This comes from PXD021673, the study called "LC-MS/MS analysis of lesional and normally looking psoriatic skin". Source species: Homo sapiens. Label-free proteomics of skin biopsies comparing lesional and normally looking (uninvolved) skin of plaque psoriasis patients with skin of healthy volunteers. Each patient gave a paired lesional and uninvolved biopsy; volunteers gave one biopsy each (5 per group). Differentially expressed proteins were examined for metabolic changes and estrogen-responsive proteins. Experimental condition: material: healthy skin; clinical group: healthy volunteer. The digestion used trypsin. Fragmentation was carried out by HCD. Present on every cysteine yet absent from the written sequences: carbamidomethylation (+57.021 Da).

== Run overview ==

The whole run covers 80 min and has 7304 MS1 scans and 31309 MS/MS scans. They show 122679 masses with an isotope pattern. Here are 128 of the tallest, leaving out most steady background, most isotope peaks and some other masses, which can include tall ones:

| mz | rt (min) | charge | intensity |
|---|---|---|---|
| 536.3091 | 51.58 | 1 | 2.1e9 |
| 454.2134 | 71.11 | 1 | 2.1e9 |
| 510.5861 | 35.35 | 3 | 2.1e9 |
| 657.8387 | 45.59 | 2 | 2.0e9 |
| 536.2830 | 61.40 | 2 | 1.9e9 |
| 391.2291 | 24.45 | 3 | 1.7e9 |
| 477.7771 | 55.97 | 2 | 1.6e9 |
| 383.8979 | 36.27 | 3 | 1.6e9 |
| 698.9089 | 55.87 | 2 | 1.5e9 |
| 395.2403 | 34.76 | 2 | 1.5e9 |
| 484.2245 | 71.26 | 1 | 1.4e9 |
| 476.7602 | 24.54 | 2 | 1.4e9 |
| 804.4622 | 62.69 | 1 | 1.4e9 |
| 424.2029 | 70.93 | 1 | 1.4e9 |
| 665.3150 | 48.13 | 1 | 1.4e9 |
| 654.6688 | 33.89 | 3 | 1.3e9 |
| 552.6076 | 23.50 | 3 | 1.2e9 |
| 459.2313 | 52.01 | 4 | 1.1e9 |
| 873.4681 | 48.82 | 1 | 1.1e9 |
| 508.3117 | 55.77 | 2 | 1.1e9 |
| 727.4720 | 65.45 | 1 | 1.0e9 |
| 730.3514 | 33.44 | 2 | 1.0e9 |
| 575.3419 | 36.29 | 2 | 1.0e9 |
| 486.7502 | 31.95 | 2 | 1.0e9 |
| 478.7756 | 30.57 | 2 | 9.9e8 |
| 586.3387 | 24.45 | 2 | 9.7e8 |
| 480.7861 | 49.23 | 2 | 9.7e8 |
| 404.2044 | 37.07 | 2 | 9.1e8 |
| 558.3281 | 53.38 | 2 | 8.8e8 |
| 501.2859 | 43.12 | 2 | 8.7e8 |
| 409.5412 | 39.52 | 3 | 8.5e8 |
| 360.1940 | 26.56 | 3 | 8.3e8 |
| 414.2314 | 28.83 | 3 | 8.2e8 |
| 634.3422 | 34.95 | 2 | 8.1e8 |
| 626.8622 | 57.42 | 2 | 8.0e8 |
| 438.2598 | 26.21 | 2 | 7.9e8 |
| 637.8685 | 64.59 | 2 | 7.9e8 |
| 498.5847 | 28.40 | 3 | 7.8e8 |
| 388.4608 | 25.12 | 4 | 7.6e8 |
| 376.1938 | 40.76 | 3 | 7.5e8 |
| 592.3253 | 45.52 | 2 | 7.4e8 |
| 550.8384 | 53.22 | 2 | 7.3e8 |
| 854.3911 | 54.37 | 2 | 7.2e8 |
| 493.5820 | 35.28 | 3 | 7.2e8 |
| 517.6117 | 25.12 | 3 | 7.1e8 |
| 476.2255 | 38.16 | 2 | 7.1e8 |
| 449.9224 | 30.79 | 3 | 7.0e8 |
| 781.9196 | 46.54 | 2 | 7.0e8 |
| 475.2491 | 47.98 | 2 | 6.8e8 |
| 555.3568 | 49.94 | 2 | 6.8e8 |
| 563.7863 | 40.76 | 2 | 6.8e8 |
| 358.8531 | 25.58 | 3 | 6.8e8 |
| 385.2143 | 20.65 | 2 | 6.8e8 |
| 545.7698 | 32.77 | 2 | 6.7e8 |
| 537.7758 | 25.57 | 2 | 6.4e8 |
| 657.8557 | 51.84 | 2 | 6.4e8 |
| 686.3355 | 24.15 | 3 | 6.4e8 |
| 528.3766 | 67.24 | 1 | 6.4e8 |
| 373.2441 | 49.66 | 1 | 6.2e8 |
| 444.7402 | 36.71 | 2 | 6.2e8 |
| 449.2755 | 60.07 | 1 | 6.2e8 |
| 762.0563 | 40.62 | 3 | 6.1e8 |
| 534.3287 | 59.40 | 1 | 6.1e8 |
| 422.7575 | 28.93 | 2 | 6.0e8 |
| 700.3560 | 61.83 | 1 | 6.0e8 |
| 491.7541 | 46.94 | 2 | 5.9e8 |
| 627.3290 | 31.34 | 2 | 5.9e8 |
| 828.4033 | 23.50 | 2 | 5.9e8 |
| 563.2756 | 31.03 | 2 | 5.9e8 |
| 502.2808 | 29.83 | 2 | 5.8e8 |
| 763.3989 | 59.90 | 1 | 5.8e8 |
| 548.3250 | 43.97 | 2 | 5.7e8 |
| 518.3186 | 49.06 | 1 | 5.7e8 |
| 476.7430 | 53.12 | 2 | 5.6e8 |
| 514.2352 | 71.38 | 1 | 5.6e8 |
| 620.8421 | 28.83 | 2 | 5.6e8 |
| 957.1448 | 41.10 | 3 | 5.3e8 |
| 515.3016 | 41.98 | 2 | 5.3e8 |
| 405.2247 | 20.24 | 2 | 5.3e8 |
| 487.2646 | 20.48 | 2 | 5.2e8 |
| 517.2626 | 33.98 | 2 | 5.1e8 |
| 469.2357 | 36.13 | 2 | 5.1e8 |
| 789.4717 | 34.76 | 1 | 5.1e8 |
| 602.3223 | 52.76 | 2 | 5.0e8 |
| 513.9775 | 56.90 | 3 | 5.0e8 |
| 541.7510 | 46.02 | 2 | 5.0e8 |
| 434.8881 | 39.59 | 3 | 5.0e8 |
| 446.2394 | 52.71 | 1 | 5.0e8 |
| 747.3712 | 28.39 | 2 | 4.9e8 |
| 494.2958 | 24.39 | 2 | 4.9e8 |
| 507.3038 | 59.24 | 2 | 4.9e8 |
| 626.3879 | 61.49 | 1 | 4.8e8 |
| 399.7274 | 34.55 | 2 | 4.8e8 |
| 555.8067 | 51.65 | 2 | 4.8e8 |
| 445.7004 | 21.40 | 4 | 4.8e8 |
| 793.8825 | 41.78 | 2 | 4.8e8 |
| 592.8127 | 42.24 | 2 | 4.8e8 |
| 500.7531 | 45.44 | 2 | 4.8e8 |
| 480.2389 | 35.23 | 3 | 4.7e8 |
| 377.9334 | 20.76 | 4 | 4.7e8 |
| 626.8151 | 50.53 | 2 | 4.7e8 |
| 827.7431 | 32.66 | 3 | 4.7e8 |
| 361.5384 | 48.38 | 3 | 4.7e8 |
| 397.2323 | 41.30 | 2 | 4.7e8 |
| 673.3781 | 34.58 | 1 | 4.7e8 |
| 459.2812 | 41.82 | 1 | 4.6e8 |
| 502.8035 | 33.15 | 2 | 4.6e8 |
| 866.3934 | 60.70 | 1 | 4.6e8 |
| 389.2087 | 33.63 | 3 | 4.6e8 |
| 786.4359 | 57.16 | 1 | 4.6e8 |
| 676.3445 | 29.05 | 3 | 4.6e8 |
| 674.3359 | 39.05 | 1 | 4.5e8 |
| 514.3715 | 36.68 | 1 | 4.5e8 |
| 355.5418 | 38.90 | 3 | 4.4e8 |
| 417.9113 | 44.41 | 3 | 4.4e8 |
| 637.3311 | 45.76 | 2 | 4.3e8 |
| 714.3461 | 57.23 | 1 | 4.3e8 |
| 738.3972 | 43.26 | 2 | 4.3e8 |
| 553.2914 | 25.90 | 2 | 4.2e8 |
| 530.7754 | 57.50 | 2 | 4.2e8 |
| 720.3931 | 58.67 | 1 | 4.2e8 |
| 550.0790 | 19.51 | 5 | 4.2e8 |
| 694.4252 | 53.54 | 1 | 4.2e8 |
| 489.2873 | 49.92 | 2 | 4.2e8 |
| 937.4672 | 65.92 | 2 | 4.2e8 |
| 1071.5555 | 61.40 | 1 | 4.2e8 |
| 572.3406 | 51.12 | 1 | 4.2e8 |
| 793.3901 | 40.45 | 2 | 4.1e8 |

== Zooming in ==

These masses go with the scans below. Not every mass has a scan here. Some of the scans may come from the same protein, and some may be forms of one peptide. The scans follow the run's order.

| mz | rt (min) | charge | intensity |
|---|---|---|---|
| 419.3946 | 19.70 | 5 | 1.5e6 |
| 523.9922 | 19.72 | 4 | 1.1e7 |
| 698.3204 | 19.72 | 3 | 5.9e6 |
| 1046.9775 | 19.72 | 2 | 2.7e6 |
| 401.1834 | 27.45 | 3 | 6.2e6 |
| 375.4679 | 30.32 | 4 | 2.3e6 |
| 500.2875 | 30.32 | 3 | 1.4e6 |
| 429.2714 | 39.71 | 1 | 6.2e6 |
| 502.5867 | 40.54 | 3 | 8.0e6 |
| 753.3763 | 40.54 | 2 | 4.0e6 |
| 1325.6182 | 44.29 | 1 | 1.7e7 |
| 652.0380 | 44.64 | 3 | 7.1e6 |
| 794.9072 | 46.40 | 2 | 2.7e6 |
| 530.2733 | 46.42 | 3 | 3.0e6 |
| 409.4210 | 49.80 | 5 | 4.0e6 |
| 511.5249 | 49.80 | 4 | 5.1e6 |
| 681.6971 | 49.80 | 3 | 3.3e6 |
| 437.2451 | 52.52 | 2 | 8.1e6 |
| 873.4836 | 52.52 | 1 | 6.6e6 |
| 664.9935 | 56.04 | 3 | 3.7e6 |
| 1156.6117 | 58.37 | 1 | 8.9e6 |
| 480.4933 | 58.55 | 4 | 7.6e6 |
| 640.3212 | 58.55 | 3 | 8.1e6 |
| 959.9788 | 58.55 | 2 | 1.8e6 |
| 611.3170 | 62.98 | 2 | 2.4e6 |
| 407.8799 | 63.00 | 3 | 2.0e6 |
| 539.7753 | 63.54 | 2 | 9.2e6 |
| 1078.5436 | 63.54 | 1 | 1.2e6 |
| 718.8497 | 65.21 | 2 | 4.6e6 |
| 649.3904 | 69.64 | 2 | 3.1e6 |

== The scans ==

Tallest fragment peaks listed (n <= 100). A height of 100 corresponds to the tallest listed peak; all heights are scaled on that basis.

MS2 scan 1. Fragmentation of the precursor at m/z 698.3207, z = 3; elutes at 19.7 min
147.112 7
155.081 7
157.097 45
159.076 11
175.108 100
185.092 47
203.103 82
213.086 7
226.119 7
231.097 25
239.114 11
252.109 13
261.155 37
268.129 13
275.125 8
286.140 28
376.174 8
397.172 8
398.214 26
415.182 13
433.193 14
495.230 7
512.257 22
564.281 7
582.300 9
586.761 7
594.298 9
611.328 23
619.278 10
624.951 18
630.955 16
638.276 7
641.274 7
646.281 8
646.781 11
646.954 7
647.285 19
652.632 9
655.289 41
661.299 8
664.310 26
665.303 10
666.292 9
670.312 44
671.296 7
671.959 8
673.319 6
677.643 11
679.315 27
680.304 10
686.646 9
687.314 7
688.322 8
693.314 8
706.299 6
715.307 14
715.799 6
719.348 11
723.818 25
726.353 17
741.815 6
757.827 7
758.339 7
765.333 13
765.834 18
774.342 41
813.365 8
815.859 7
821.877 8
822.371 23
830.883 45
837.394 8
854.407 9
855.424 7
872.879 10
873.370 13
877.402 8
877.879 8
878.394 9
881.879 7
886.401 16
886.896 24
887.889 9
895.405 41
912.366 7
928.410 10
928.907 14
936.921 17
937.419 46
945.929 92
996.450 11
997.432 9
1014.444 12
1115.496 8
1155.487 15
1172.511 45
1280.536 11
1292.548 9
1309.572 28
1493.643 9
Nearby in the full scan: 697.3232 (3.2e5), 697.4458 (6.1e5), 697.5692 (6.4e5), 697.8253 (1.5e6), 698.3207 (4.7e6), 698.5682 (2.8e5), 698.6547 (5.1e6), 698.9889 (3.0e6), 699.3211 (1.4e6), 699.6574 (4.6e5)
Fragment annotation: 175.108 a2, 945.929 y16^2, 203.103 b2, 185.092 b2-18, 937.419 y16-17^2, 830.883 y14^2, 1172.511 y10, 655.289 y11^2, 895.405 y15^2, 774.342 y13^2, 261.155 y2, 1309.572 y11, 286.140 b3-18, 398.214 y3, 723.818 y12^2, 231.097 internal TE, 886.896 y15-17^2, 611.328 y5, 822.371 y14-17^2, 512.257 y4, 765.834 y13-17^2, 726.353 y6, 936.921 y16-18^2, 630.955 y16^3, 886.401 y15-18^2, 1155.487 y10-17, 715.307 y12-17^2, 433.193 b4, 415.182 b4-18, 765.333 y13-18^2, 252.109 internal NH, 1014.444 y8, 239.114 internal TH, 159.076 internal GT, 646.781 y11-17^2, 996.450 y17^2, 1292.548 y11-17, 594.298 y5-17, 854.407 y7, 1115.496 y9, 821.877 y14-18^2, 275.125 internal HH, 376.174 internal THH, 646.281 y11-18^2, 586.761 y10^2, 213.086 internal TE-18, 495.230 y4-17, 147.112 y1, 741.815 b13^2
Top candidate: TTTEITHHGTCQDVNHNK
ID confidence: 99%

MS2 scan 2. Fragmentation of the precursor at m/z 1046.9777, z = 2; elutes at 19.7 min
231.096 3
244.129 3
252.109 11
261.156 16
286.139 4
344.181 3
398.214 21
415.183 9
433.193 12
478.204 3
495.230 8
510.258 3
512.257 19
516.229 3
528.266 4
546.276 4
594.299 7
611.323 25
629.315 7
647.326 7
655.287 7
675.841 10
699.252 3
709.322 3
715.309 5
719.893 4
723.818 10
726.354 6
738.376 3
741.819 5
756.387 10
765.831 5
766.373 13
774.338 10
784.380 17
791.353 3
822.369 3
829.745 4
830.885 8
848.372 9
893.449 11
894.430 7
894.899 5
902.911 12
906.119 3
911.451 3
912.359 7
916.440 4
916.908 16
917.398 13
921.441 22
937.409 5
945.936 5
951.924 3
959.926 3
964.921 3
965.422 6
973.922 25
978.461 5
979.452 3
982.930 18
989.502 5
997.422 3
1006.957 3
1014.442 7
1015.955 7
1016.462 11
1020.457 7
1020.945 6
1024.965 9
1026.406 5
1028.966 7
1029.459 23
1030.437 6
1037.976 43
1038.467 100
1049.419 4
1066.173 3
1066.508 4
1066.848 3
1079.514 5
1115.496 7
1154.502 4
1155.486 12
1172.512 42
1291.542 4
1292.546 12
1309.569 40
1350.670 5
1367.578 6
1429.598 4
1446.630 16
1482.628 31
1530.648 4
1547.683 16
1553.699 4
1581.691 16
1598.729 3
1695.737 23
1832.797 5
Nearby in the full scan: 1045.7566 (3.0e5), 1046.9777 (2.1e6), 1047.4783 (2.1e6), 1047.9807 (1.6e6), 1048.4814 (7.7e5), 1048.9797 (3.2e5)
The same neutral mass as scan 1, at another charge and at about the same time. Recurring here: that scan's y9, y10, y11, y11^2, y12^2, y13^2, y14^2 and y16^2.
Fragment annotation: 1038.467 precursor-17^2, 1037.976 precursor-18^2, 1172.512 y10, 1309.569 y11, 1482.628 b13, 973.922 b17^2, 611.323 y5, 1695.737 b15, 921.441 b8, 398.214 y3, 512.257 y4, 784.380 b7, 1581.691 b14, 1547.683 y13, 261.156 y2, 916.908 b16^2, 1446.630 y12, 766.373 b7-18, 1292.546 y11-17, 433.193 b4, 1155.486 y10-17, 252.109 internal NH, 893.449 a8, 723.818 y12^2, 774.338 y13^2, 756.387 a7, 415.183 b4-18, 848.372 b15^2, 495.230 y4-17, 830.885 y14^2, 1115.496 y9, 629.315 b6-18, 594.299 y5-17, 655.287 y11^2, 1014.442 y8, 647.326 b6, 965.422 b17-18^2 isotope, 726.354 y6, 978.461 b9, 937.409 y16-17^2, 741.819 b13^2, 1079.514 b10, 945.936 y16^2, 715.309 y12-17^2, 765.831 y13-17^2, 1832.797 b16, 546.276 b5, 1429.598 y12-17, 1154.502 y10-18, 1530.648 y13-17, 286.139 b3-18, 528.266 b5-18, 1553.699 a14, 231.096 internal TE, 822.369 y14-17^2, 344.181 internal TEI, 997.422 y8-17, 964.921 b17-18^2, 791.353 b14^2, 244.129 y2-17, 709.322 y6-17
Top candidate: TTTEITHHGTCQDVNHNK
ID confidence: 99%

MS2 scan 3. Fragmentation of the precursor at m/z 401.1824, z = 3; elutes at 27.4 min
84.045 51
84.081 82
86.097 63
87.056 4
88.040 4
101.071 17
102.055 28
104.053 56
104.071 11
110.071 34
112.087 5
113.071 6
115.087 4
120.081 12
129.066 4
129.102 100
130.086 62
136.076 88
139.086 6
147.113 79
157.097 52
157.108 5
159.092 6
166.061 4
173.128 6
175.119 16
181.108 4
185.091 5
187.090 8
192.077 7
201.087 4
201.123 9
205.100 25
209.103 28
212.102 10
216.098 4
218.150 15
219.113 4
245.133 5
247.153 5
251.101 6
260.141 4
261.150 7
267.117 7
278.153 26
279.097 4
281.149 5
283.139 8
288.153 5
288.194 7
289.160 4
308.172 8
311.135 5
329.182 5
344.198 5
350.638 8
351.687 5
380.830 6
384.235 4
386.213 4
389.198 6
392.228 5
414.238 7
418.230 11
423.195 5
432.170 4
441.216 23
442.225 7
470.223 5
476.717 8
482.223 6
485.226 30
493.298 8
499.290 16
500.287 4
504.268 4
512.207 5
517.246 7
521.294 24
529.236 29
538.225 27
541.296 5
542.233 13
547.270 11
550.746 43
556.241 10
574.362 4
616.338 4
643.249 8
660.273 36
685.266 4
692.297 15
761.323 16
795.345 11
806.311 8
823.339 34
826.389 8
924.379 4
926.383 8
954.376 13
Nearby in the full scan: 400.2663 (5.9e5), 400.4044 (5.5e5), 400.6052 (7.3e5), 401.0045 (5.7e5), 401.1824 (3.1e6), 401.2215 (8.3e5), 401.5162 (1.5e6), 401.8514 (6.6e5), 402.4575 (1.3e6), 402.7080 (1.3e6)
Fragment annotation: 129.102 y1-18, 136.076 imm. Y, 84.081 imm. K-17, 147.113 y1, 130.086 y1-17, 104.053 imm. M, 84.045 imm. E-18, 550.746 y8^2, 485.226 y7^2, 529.236 internal RQED, 102.055 imm. E, 278.153 y2, 205.100 a2, 441.216 y3, 101.071 imm. Q, 761.323 b6, 542.233 y8-17^2, 556.241 y4, 476.717 y7-17^2, 389.198 b3, 112.087 imm. R-17, 924.379 b7, 260.141 y2-18, 88.040 imm. D
Top candidate: TMRQEDYMK
ID confidence: 99%

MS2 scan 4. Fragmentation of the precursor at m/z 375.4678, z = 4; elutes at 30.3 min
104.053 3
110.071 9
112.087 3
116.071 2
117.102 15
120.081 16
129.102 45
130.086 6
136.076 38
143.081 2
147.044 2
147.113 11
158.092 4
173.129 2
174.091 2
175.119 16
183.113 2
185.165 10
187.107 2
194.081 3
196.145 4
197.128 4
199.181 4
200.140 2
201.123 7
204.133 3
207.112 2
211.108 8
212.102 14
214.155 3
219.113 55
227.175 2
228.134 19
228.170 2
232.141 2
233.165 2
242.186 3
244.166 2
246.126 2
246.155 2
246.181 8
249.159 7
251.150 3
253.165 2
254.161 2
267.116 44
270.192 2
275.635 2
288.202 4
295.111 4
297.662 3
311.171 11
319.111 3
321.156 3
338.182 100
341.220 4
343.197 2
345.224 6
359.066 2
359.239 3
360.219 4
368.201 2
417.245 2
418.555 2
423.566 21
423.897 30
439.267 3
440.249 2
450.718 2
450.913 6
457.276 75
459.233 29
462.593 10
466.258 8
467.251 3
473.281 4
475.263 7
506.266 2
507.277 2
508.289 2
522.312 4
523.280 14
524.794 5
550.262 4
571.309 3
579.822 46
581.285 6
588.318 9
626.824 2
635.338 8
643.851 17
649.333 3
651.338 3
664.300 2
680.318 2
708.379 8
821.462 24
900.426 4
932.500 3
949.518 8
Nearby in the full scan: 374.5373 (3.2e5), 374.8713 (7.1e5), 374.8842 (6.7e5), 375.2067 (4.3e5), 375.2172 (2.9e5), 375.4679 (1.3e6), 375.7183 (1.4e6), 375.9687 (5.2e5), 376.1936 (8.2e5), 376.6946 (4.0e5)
Fragment annotation: 338.182 y2, 579.822 y9^2, 136.076 imm. Y, 459.233 y7^2, 643.851 y10^2, 175.119 y1, 523.280 y8^2, 462.593 y11^3, 185.165 a2, 635.338 y10-17^2, 158.092 y1-17, 550.262 y4, 341.220 b3, 900.426 y7-17, 321.156 y2-17, 112.087 imm. R-17, 571.309 y9-17^2, 450.718 y7-17^2, 275.635 y4^2, 368.201 internal PRN, 664.300 y5
Top candidate: IVQLKPRNPDYR
ID confidence: 99%

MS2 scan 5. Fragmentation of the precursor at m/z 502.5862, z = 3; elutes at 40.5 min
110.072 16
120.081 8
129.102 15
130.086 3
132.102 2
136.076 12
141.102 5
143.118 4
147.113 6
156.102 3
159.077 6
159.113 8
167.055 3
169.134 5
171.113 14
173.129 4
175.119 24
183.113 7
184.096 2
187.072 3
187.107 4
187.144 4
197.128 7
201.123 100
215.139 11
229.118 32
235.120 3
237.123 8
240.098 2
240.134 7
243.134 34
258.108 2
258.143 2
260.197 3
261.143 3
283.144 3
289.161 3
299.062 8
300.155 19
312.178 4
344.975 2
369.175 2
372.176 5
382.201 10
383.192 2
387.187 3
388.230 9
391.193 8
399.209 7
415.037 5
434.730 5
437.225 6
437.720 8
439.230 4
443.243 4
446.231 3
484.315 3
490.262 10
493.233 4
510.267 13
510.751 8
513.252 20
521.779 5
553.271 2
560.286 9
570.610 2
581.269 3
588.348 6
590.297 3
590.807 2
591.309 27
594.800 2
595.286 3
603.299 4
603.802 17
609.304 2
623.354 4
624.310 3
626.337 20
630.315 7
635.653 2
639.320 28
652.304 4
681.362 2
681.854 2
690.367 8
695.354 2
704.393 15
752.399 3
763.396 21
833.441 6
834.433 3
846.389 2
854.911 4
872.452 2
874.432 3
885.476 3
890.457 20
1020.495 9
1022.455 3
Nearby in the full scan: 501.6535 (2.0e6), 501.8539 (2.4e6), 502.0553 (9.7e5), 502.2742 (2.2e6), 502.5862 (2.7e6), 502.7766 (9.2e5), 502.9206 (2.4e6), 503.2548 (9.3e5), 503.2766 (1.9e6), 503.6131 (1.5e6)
Fragment annotation: 201.123 a2, 229.118 b2, 639.320 y11^2, 175.119 y1, 763.396 y6, 513.252 y4, 626.337 y5, 300.155 b3, 603.802 y10^2, 110.072 imm. H, 382.201 y6^2, 560.286 y9^2, 1020.495 y8, 437.720 y7-17^2, 510.751 y8^2, 159.113 internal SV-28, 630.315 y11-18^2, 399.209 y3, 240.134 internal ASV-18, 437.225 y7-18^2, 159.077 internal AS, 187.107 internal SV, 312.178 y2, 387.187 b4, 595.286 y10-17^2, 874.432 y7-17, 446.231 y7^2, 258.108 internal EQ, 369.175 b4-18, 609.304 y5-17, 258.143 internal ASV, 594.800 y10-18^2, 240.098 internal EQ-18
Top candidate: DLASVEQHINSHR
ID confidence: 99%

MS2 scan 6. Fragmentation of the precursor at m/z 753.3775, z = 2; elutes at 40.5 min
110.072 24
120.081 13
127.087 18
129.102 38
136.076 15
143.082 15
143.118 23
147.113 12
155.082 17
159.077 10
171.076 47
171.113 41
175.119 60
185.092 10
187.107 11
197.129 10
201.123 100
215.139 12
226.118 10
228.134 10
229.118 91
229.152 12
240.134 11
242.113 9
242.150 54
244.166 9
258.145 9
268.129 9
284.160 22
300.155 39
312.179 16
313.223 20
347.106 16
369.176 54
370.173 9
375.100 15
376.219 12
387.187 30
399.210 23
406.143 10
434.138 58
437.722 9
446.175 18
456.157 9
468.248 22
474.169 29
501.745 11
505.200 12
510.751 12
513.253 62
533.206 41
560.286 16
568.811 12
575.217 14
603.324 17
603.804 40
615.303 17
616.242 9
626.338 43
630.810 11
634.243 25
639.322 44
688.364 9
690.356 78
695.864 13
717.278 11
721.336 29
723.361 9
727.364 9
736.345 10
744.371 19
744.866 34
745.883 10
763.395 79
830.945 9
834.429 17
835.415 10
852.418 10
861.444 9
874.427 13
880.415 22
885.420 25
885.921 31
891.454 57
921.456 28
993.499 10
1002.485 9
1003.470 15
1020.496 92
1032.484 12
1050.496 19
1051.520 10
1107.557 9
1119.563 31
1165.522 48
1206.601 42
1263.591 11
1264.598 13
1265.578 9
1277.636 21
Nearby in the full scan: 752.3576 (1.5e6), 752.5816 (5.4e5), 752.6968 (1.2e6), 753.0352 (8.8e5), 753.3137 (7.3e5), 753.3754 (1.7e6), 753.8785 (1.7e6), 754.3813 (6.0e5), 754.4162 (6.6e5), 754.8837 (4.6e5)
The same neutral mass as scan 5, in a different charge state and at about the same time. The peaks in common include that scan's y4, y5, y6, y8, y8^2, y9^2, y10^2 and y11^2.
Fragment annotation: 201.123 a2, 1020.496 y8, 229.118 b2, 763.395 y6, 513.253 y4, 175.119 y1, 891.454 y7, 369.176 b4-18, 639.322 y11^2, 626.338 y5, 1206.601 y10, 603.804 y10^2, 300.155 b3, 744.866 precursor-17^2, 1119.563 y9, 387.187 b4, 110.072 imm. H, 399.210 y3, 880.415 b8, 468.248 b5-18, 1277.636 y11, 744.371 precursor-18^2, 615.303 b6, 560.286 y9^2, 312.179 y2, 1003.470 y8-17, 695.864 y12^2, 874.427 y7-17, 510.751 y8^2, 501.745 y8-18^2, 240.134 internal ASV-18, 630.810 y11-17^2, 187.107 internal SV, 852.418 a8, 993.499 b9, 228.134 internal IN, 159.077 internal AS, 1002.485 y8-18, 258.145 internal ASV, 437.722 y7-17^2
Top candidate: DLASVEQHINSHR
ID confidence: 99%

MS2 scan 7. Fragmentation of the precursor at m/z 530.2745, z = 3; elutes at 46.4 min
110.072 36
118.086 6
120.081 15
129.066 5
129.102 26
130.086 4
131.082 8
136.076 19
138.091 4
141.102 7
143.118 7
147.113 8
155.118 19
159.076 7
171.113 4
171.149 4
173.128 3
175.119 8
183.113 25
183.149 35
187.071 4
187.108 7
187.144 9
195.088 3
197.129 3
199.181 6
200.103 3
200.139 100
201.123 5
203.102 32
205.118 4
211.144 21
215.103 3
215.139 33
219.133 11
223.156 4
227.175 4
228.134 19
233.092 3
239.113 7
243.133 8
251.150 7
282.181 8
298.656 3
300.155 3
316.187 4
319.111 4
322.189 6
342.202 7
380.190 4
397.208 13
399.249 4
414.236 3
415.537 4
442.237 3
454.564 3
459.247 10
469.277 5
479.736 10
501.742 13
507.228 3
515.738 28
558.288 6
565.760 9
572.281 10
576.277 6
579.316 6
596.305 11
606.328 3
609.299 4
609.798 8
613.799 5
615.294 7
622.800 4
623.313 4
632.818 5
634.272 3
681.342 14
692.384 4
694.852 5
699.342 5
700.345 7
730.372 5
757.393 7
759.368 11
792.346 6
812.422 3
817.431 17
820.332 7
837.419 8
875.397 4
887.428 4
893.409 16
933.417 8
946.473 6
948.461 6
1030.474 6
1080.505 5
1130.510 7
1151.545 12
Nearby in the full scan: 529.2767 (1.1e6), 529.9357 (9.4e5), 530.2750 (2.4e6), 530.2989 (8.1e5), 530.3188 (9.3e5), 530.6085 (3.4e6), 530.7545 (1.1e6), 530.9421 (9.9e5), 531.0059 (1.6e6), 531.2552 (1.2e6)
Fragment annotation: 200.139 a2, 110.072 imm. H, 228.134 b2, 681.342 y13^2, 397.208 internal PLAD, 1151.545 y11, 219.133 y2, 837.419 y8, 282.181 internal PLA, 948.461 y9-17, 576.277 y11^2, 118.086 y1, 1080.505 y10, 469.277 y4, 632.818 y12^2, 201.123 y2-18, 606.328 y5, 300.155 internal LAD, 454.564 y13^3
Top candidate: NLPLADQGSSHHITV
ID confidence: 98%

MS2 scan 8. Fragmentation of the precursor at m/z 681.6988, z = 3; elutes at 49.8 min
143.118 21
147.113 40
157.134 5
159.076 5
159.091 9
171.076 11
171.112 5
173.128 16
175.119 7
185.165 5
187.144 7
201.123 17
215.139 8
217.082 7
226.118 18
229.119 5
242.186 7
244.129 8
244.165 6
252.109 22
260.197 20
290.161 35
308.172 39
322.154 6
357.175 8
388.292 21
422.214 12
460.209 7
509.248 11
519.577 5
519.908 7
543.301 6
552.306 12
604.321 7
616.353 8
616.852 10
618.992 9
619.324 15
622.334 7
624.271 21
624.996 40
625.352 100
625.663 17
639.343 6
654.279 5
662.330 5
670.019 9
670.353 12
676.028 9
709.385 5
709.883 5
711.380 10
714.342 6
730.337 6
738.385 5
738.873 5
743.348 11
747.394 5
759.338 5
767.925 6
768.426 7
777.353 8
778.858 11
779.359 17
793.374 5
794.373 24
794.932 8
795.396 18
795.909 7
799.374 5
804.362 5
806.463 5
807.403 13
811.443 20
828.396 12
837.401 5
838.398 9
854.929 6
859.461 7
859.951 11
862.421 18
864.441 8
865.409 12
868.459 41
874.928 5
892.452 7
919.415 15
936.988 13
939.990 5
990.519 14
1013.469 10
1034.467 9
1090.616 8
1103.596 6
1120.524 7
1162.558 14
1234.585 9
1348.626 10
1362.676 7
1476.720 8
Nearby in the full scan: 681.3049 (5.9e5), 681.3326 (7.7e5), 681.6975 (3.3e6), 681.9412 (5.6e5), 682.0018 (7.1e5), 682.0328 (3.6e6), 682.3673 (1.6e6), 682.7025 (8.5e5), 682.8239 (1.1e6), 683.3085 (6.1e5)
Fragment annotation: 625.352 y9^2, 868.459 y14^2, 147.113 y1, 624.996 y15^3, 308.172 b3, 290.161 b3-18, 794.373 b8, 252.109 internal HN, 143.118 a2, 388.292 y3, 260.197 y2, 811.443 y13^2, 201.123 internal SI, 173.128 internal SI-28, 936.988 y15^2, 422.214 b4, 828.396 b14^2, 859.951 y14-17^2, 509.248 b5, 616.852 y9-17^2, 711.380 y11^2, 676.028 precursor-17^3, 159.091 imm. W, 616.353 y9-18^2, 244.129 internal DK, 777.353 b8-17, 357.175 internal QLD, 768.426 y12^2 isotope, 242.186 y2-18, 604.321 b6-18, 892.452 b15^2, 622.334 b6, 859.461 y14-18^2, 767.925 y12^2, 714.342 b12^2, 229.119 internal LD, 662.330 b7-17, 171.112 b2, 939.990 b16-18^2
Top candidate: GIHNSIGDYRWQLDKIK
ID confidence: 99%

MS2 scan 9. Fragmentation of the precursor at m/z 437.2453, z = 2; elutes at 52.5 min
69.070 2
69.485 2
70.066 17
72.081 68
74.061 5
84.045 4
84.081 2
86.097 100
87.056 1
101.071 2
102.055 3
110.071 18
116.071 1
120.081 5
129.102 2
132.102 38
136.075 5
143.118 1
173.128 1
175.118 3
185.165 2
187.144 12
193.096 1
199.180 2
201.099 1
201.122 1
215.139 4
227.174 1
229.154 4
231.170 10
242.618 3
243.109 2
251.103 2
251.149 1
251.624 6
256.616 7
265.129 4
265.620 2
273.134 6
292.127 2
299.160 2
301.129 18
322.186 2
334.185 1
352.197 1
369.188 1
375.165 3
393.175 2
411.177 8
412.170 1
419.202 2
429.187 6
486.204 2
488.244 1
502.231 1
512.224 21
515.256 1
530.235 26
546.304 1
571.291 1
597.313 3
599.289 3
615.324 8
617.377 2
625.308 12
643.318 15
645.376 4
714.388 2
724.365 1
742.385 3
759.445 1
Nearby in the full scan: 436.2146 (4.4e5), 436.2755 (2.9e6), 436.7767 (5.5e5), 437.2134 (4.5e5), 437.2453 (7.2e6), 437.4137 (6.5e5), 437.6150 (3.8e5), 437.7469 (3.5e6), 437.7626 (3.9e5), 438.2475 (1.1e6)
Fragment annotation: 86.097 imm. L/I, 72.081 imm. V, 132.102 y1, 530.235 b4, 512.224 b4-18, 110.071 imm. H, 301.129 b2, 643.318 b5, 187.144 internal TL-28, 625.308 b5-18, 231.170 y2, 411.177 b3-18, 615.324 a5, 256.616 b4-18^2, 273.134 a2, 429.187 b3, 136.075 imm. Y, 74.061 imm. T, 84.045 imm. Q-17, 215.139 internal TL, 375.165 internal YQT-18, 742.385 b6, 101.071 imm. Q, 292.127 internal YQ, 265.620 b4^2, 714.388 a6, 393.175 internal YQT
Top candidate: HYQTLVI
ID confidence: 90%

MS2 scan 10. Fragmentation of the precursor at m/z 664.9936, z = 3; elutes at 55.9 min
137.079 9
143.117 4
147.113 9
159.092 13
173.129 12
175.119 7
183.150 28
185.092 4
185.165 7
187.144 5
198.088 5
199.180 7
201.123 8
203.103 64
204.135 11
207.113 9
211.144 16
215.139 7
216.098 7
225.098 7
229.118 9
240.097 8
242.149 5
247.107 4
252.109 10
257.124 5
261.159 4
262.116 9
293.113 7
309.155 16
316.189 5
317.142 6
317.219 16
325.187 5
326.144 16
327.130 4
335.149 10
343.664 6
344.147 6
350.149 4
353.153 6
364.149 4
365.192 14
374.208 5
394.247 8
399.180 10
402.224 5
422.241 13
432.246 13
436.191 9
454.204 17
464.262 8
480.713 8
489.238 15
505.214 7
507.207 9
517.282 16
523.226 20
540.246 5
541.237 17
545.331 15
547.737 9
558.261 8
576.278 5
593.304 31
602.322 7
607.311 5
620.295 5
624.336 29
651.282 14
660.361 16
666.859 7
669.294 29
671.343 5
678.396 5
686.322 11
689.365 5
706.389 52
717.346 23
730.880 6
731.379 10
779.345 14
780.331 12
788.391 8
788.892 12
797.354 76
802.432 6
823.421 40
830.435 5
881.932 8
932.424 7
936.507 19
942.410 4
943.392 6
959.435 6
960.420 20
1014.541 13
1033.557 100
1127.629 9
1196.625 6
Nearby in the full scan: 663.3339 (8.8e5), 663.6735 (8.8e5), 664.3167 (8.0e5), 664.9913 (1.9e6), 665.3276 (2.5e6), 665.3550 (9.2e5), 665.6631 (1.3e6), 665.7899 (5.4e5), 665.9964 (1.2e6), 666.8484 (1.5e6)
Fragment annotation: 1033.557 y9, 797.354 b7, 823.421 y7, 669.294 b6, 183.150 internal PL-28, 717.346 internal PLYDLD, 960.420 b8, 523.226 b5-18, 936.507 y8, 454.204 b4, 541.237 b5, 517.282 y9^2, 211.144 internal PL, 326.144 b6-18^2, 660.361 y6, 317.219 y3, 545.331 y5, 489.238 internal PLYD, 651.282 b6-18, 779.345 b7-18, 432.246 y4, 780.331 b7-17, 204.135 y2, 335.149 b6^2, 399.180 b7^2, 229.118 internal DL, 262.116 b5-18^2, 436.191 b4-18, 147.113 y1, 507.207 internal YDLD, 201.123 internal DL-28, 480.713 b8^2, 602.322 internal PLYDL, 225.098 b2, 216.098 internal SQ, 932.424 a8, 1196.625 y10, 943.392 b8-17, 344.147 internal DLD, 353.153 b3, 257.124 internal QQ, 198.088 internal SQ-18, 374.208 internal YPL, 942.410 b8-18
Top candidate: HSQTSQQYPLYDLDLGK
ID confidence: 99%

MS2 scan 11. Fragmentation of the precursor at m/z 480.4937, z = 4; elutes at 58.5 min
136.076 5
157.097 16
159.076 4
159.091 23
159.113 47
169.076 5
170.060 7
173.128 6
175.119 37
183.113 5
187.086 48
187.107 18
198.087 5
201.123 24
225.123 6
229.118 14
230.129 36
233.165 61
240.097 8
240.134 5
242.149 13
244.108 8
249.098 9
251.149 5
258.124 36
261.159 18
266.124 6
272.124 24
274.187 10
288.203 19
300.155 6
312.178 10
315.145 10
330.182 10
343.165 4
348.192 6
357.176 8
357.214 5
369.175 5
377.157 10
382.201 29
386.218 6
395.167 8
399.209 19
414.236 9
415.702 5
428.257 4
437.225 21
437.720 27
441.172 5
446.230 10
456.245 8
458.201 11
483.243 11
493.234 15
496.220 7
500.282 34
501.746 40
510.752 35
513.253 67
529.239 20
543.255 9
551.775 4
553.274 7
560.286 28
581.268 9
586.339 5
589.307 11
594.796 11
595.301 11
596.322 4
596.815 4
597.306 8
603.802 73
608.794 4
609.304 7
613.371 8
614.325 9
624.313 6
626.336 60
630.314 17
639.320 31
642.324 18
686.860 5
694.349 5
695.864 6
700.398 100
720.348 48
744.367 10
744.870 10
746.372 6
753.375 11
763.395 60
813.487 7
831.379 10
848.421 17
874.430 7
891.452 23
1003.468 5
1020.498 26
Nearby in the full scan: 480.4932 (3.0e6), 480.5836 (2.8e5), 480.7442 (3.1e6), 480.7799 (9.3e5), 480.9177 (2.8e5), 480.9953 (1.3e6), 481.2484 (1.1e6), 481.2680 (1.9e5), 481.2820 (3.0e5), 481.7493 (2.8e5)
Relative to scan 6, the neutral mass is about 413.21 Da heavier. Shared peaks include that scan's y6, y7, y8, y8^2, y9^2, y10^2, y11^2 and y12^2. Shifted by that mass: that scan's b2 to 642.324 (b6 here).
Fragment annotation: 603.802 y10^2, 513.253 y4, 626.336 y5, 763.395 y6, 159.113 internal SV-28, 501.746 y8-18^2, 175.119 y1, 258.124 b2, 230.129 a2, 510.752 y8^2, 639.320 y11^2, 382.201 y6^2, 560.286 y9^2, 437.720 y7-17^2, 1020.498 y8, 201.123 internal DL-28, 272.124 internal GVD, 159.091 imm. W, 891.452 y7, 437.225 y7-18^2, 529.239 b5, 399.209 y3, 642.324 b6, 187.107 internal SV, 630.314 y11-18^2, 157.097 internal GV, 229.118 internal DL, 595.301 y10-18^2 isotope, 594.796 y10-18^2, 458.201 internal WGVD, 753.375 y13^2, 312.178 y2, 744.870 y13-18^2 isotope, 315.145 b3, 744.367 y13-18^2, 377.157 internal EQH-18, 446.230 y7^2, 614.325 a6, 395.167 internal EQH, 244.108 internal WG, 357.176 internal VEQ, 609.304 y5-17, 874.430 y7-17, 624.313 b6-18, 695.864 y12^2, 300.155 internal DLA, 746.372 y6-17, 266.124 internal QH, 1003.468 y8-17, 251.149 internal HI, 686.860 y12-18^2, 551.775 y9-17^2, 159.076 internal AS
Top candidate: AWGVDLASVEQHINSHR
ID confidence: 99%

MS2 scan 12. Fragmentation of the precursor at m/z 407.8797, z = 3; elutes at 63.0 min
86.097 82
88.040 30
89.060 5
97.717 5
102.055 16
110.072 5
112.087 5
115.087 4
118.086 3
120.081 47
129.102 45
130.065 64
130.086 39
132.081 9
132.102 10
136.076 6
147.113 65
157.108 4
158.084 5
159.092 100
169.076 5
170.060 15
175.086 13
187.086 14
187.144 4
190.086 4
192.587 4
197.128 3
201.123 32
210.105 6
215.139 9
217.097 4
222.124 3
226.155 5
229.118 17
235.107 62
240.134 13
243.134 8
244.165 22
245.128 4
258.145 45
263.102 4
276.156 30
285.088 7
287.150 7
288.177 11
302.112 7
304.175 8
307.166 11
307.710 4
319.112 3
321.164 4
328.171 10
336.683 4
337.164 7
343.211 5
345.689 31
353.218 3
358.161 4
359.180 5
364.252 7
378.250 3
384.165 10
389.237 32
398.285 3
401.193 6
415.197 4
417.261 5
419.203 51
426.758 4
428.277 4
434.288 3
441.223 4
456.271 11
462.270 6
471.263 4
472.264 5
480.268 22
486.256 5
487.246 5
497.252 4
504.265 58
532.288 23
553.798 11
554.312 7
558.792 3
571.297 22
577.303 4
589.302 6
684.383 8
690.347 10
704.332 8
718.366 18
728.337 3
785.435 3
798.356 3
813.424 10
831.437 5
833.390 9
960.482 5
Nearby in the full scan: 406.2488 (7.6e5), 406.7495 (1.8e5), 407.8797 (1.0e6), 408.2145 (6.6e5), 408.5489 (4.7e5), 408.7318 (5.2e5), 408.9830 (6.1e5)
Fragment annotation: 159.092 imm. W, 86.097 imm. L/I, 147.113 y1, 235.107 a2, 504.265 y4, 419.203 b3, 120.081 imm. F, 258.145 y2-18, 129.102 y1-18, 130.086 y1-17, 389.237 y3, 201.123 internal DL-28, 88.040 a1, 276.156 y2, 532.288 b4, 480.268 y7^2, 571.297 internal RLWD, 718.366 b5, 229.118 internal DL, 102.055 imm. E, 456.271 internal RLW, 553.798 y8^2, 690.347 y5, 833.390 b6, 215.139 internal LE-28, 304.175 internal FR, 243.134 internal LE, 337.164 y5-17^2, 302.112 internal WD, 210.105 b3^2, 401.193 b3-18, 112.087 imm. R-17, 486.256 y4-18, 417.261 internal FRL, 471.263 y7-18^2, 358.161 internal DLE, 415.197 internal LWD, 263.102 b2
Top candidate: DFRLWDLEK
ID confidence: 99%

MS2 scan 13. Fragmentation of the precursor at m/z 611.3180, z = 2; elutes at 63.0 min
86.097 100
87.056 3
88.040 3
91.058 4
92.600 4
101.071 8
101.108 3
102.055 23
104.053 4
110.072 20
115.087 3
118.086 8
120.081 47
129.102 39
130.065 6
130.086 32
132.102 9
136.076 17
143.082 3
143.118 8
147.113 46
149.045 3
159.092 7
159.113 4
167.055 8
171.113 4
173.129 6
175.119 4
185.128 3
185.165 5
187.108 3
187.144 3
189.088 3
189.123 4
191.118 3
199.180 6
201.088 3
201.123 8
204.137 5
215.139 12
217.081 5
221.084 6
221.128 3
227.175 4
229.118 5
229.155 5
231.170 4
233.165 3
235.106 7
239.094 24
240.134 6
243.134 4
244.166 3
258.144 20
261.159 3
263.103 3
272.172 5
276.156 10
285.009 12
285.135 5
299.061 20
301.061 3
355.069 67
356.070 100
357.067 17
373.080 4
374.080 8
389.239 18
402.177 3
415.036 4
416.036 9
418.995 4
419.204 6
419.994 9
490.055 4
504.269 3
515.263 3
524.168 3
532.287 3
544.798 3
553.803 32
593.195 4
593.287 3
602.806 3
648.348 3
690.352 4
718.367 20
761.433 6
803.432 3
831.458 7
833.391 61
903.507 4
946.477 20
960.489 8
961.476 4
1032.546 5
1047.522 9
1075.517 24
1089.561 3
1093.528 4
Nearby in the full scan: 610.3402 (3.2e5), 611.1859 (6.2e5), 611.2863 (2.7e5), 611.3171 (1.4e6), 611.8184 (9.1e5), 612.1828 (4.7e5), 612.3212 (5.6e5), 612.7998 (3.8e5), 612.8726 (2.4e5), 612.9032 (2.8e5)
The same neutral mass as scan 12, in a different charge state and at about the same time. Shared peaks include that scan's b5, b6, y1, y2, y3, y4, y5 and y8^2.
Fragment annotation: 86.097 imm. L/I, 833.391 b6, 120.081 imm. F, 147.113 y1, 129.102 y1-18, 553.803 y8^2, 130.086 y1-17, 1075.517 b8, 102.055 imm. E, 258.144 y2-18, 946.477 b7, 718.367 b5, 389.239 y3, 215.139 internal LE-28, 276.156 y2, 1047.522 a8, 201.123 internal DL-28, 235.106 a2, 159.092 imm. W, 419.204 b3, 229.118 internal DL, 243.134 internal LE, 690.352 y5, 504.269 y4, 803.432 y6, 544.798 y8-18^2, 532.287 b4, 402.177 b3-17, 1089.561 y8-17, 101.108 imm. K, 88.040 a1, 263.103 b2, 602.806 precursor-17^2, 515.263 b4-17
Top candidate: DFRLWDLEK
ID confidence: 99%

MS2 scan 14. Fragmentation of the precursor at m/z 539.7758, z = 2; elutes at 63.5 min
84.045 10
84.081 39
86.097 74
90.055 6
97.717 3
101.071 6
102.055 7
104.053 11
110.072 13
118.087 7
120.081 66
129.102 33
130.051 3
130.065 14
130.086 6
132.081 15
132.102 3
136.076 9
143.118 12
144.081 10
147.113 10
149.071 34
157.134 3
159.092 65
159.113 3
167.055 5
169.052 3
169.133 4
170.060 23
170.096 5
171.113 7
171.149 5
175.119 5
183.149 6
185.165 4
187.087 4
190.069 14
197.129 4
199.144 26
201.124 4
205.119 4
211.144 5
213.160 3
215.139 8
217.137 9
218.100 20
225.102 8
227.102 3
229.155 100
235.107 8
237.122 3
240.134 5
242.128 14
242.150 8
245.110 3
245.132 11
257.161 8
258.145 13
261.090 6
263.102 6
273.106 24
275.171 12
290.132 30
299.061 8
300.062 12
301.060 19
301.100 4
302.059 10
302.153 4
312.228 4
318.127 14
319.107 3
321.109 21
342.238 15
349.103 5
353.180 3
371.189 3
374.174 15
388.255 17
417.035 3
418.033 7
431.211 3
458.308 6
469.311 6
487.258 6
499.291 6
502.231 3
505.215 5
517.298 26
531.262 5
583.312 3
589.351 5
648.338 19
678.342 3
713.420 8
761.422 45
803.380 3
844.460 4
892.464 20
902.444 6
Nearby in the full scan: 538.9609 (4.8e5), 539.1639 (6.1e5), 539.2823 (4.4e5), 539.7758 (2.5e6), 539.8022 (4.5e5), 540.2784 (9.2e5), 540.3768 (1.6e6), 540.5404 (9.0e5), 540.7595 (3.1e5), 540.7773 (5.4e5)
Fragment annotation: 86.097 imm. L/I, 159.092 imm. W, 761.422 y6, 84.081 imm. K-17, 129.102 y1-18, 290.132 a2, 517.298 y4, 892.464 y7, 648.338 y5, 388.255 y3, 374.174 internal LME, 318.127 b2, 258.145 y2-17, 275.171 y2, 104.053 imm. M, 147.113 y1, 84.045 imm. E-18, 257.161 y2-18, 102.055 imm. E, 101.071 imm. Q, 499.291 y4-18, 130.086 y1-17, 487.258 internal LMEL, 505.215 internal MLME, 531.262 precursor-17^2, 502.231 internal MELQ, 353.180 internal ELQ-18, 431.211 b3, 371.189 internal ELQ
Top candidate: WMLMELQK
ID confidence: 99%

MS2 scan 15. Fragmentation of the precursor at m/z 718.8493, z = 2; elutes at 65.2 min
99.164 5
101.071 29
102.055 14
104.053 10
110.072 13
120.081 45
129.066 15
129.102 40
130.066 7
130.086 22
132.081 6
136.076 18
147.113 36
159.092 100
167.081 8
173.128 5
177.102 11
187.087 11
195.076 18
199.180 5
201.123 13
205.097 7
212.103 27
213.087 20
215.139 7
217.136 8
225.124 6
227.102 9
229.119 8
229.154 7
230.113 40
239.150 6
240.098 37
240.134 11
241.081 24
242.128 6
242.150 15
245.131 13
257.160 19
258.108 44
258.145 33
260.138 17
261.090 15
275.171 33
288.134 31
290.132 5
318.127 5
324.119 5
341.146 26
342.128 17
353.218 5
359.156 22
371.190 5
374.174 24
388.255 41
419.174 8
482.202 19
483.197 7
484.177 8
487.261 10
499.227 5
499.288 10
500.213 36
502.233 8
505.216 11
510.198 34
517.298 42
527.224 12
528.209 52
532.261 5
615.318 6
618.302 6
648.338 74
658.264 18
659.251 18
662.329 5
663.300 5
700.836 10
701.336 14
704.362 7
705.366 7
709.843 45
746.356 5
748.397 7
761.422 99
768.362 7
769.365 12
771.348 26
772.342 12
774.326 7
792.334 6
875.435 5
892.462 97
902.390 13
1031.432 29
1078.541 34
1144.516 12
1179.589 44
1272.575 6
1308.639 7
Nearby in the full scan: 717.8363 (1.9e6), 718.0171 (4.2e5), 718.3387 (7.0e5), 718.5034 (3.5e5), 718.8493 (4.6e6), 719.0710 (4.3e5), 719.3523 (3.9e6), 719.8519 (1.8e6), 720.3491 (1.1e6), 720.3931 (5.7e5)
Compared with scan 14, this peptide measures about 358.15 Da heavier. The peaks in common include scan 14's y1, y2, y3, y4, y5, y6 and y7.
Fragment annotation: 159.092 imm. W, 761.422 y6, 892.462 y7, 648.338 y5, 528.209 b4-17, 709.843 precursor-18^2, 1179.589 y9, 258.108 b2, 517.298 y4, 388.255 y3, 230.113 a2, 129.102 y1-18, 240.098 b2-18, 147.113 y1, 1078.541 y8, 258.145 y2-17, 275.171 y2, 288.134 internal TW, 1031.432 b8-18, 101.071 a1, 341.146 b3-18, 771.348 b6-18, 374.174 internal LME, 241.081 b2-17, 359.156 b3, 130.086 y1-17, 257.160 y2-18, 658.264 b5-18, 659.251 b5-17, 342.128 b3-17, 260.138 internal TW-28, 261.090 internal ME, 242.150 internal LQ, 102.055 imm. E, 245.131 internal ML, 902.390 b7-18, 1144.516 b9-18, 527.224 b4-18, 505.216 internal MLME, 487.261 internal LMEL, 104.053 imm. M, 499.288 y4-18, 217.136 internal ML-28, 419.174 internal TWM, 502.233 internal MELQ, 1308.639 y10, 1272.575 b10-18, 290.132 internal WM-28, 318.127 internal WM, 875.435 y7-17, 532.261 internal TWML, 371.190 internal ELQ
Top candidate: QETWMLMELQK
ID confidence: 99%

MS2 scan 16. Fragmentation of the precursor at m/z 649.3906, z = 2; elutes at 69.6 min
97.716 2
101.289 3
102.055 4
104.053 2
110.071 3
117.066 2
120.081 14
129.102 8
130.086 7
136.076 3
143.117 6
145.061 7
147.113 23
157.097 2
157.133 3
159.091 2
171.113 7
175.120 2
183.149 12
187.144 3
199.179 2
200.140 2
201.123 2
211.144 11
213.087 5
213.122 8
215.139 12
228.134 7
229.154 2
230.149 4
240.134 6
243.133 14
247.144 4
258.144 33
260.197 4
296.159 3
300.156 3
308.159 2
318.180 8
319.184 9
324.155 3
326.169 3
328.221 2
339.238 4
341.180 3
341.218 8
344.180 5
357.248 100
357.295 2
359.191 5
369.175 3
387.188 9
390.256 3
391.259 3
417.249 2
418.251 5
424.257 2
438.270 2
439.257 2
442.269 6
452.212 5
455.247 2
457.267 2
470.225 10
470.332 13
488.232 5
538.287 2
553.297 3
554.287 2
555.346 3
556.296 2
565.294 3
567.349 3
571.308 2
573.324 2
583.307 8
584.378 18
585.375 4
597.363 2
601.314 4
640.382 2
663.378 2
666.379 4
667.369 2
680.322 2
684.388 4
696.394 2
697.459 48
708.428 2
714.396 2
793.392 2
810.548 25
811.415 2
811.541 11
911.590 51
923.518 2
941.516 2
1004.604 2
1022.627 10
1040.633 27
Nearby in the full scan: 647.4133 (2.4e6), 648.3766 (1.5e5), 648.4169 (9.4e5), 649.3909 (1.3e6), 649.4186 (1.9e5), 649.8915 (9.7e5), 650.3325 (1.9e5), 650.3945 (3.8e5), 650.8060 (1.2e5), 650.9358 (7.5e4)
Fragment annotation: 357.248 y3, 911.590 y8, 697.459 y6, 258.144 b3, 1040.633 y9, 810.548 y7, 147.113 y1, 584.378 y5, 243.133 internal LE, 470.332 y4, 215.139 internal TL, 183.149 internal IP-28, 211.144 internal IP, 1022.627 y9-18, 470.225 b5-18, 387.188 b4, 129.102 y1-18, 341.218 internal LLN, 583.307 b6-18, 228.134 internal LN, 130.086 y1-17, 171.113 internal GL, 145.061 b2, 143.117 internal GL-28, 240.134 b3-18, 344.180 internal LET, 488.232 b5, 359.191 a4, 339.238 y3-18, 102.055 imm. E, 260.197 y2, 601.314 b6, 230.149 a3, 326.169 internal LET-18, 300.156 internal GLE, 187.144 internal TL-28, 369.175 b4-18, 567.349 y5-17, 640.382 precursor-18^2, 923.518 b9-18, 438.270 internal LNIP, 714.396 b7, 573.324 a6, 597.363 y11-17^2, 811.415 b8-17, 117.066 a2, 200.140 internal LN-28, 696.394 b7-18, 328.221 internal TLL, 457.267 internal LETL
Top candidate: SGLETLLNIPIK
ID confidence: 99%

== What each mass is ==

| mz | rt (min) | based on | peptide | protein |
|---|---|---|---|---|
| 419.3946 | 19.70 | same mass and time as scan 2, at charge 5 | TTTEITHHGTCQDVNHNK | DSP |
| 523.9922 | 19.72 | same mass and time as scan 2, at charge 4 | TTTEITHHGTCQDVNHNK | DSP |
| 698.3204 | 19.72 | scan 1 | TTTEITHHGTCQDVNHNK | DSP |
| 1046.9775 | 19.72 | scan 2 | TTTEITHHGTCQDVNHNK | DSP |
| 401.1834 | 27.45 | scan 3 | TMRQEDYMK | DSP |
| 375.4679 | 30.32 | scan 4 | IVQLKPRNPDYR | DSP |
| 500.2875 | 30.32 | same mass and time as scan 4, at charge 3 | IVQLKPRNPDYR | DSP |
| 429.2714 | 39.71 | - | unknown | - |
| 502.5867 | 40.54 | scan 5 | DLASVEQHINSHR | DSP |
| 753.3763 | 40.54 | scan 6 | DLASVEQHINSHR | DSP |
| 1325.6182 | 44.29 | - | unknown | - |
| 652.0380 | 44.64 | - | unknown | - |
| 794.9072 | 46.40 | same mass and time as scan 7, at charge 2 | NLPLADQGSSHHITV | DSP |
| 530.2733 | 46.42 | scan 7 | NLPLADQGSSHHITV | DSP |
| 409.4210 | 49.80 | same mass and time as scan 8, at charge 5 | GIHNSIGDYRWQLDKIK | DSP |
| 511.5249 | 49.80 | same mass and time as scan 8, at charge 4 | GIHNSIGDYRWQLDKIK | DSP |
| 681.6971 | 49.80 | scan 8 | GIHNSIGDYRWQLDKIK | DSP |
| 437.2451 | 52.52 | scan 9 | HYQTLVI | DSP |
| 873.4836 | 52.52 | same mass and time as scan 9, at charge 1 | HYQTLVI | DSP |
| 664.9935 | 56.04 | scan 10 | HSQTSQQYPLYDLDLGK | DSP |
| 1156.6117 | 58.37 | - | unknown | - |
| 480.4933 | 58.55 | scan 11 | AWGVDLASVEQHINSHR | DSP |
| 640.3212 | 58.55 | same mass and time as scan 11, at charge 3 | AWGVDLASVEQHINSHR | DSP |
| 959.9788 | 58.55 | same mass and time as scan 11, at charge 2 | AWGVDLASVEQHINSHR | DSP |
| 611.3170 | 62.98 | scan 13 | DFRLWDLEK | DSP |
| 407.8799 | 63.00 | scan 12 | DFRLWDLEK | DSP |
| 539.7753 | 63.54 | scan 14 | WMLMELQK | DSP |
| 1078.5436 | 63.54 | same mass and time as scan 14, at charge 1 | WMLMELQK | DSP |
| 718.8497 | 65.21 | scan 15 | QETWMLMELQK | DSP |
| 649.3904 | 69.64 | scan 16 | SGLETLLNIPIK | DSP |

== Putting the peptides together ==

- Scans 1, 2, 3, 4, 5, 6, 7, 8, 9, 10, 11, 12, 13, 14, 15 and 16: 13 peptides of Desmoplakin (DSP, P15924). These scans cover residues 206-239, 445-456, 570-578, 618-624, 636-653, 664-674, 690-704, 839-855, 875-883 and 970-981 of its 2871 residues.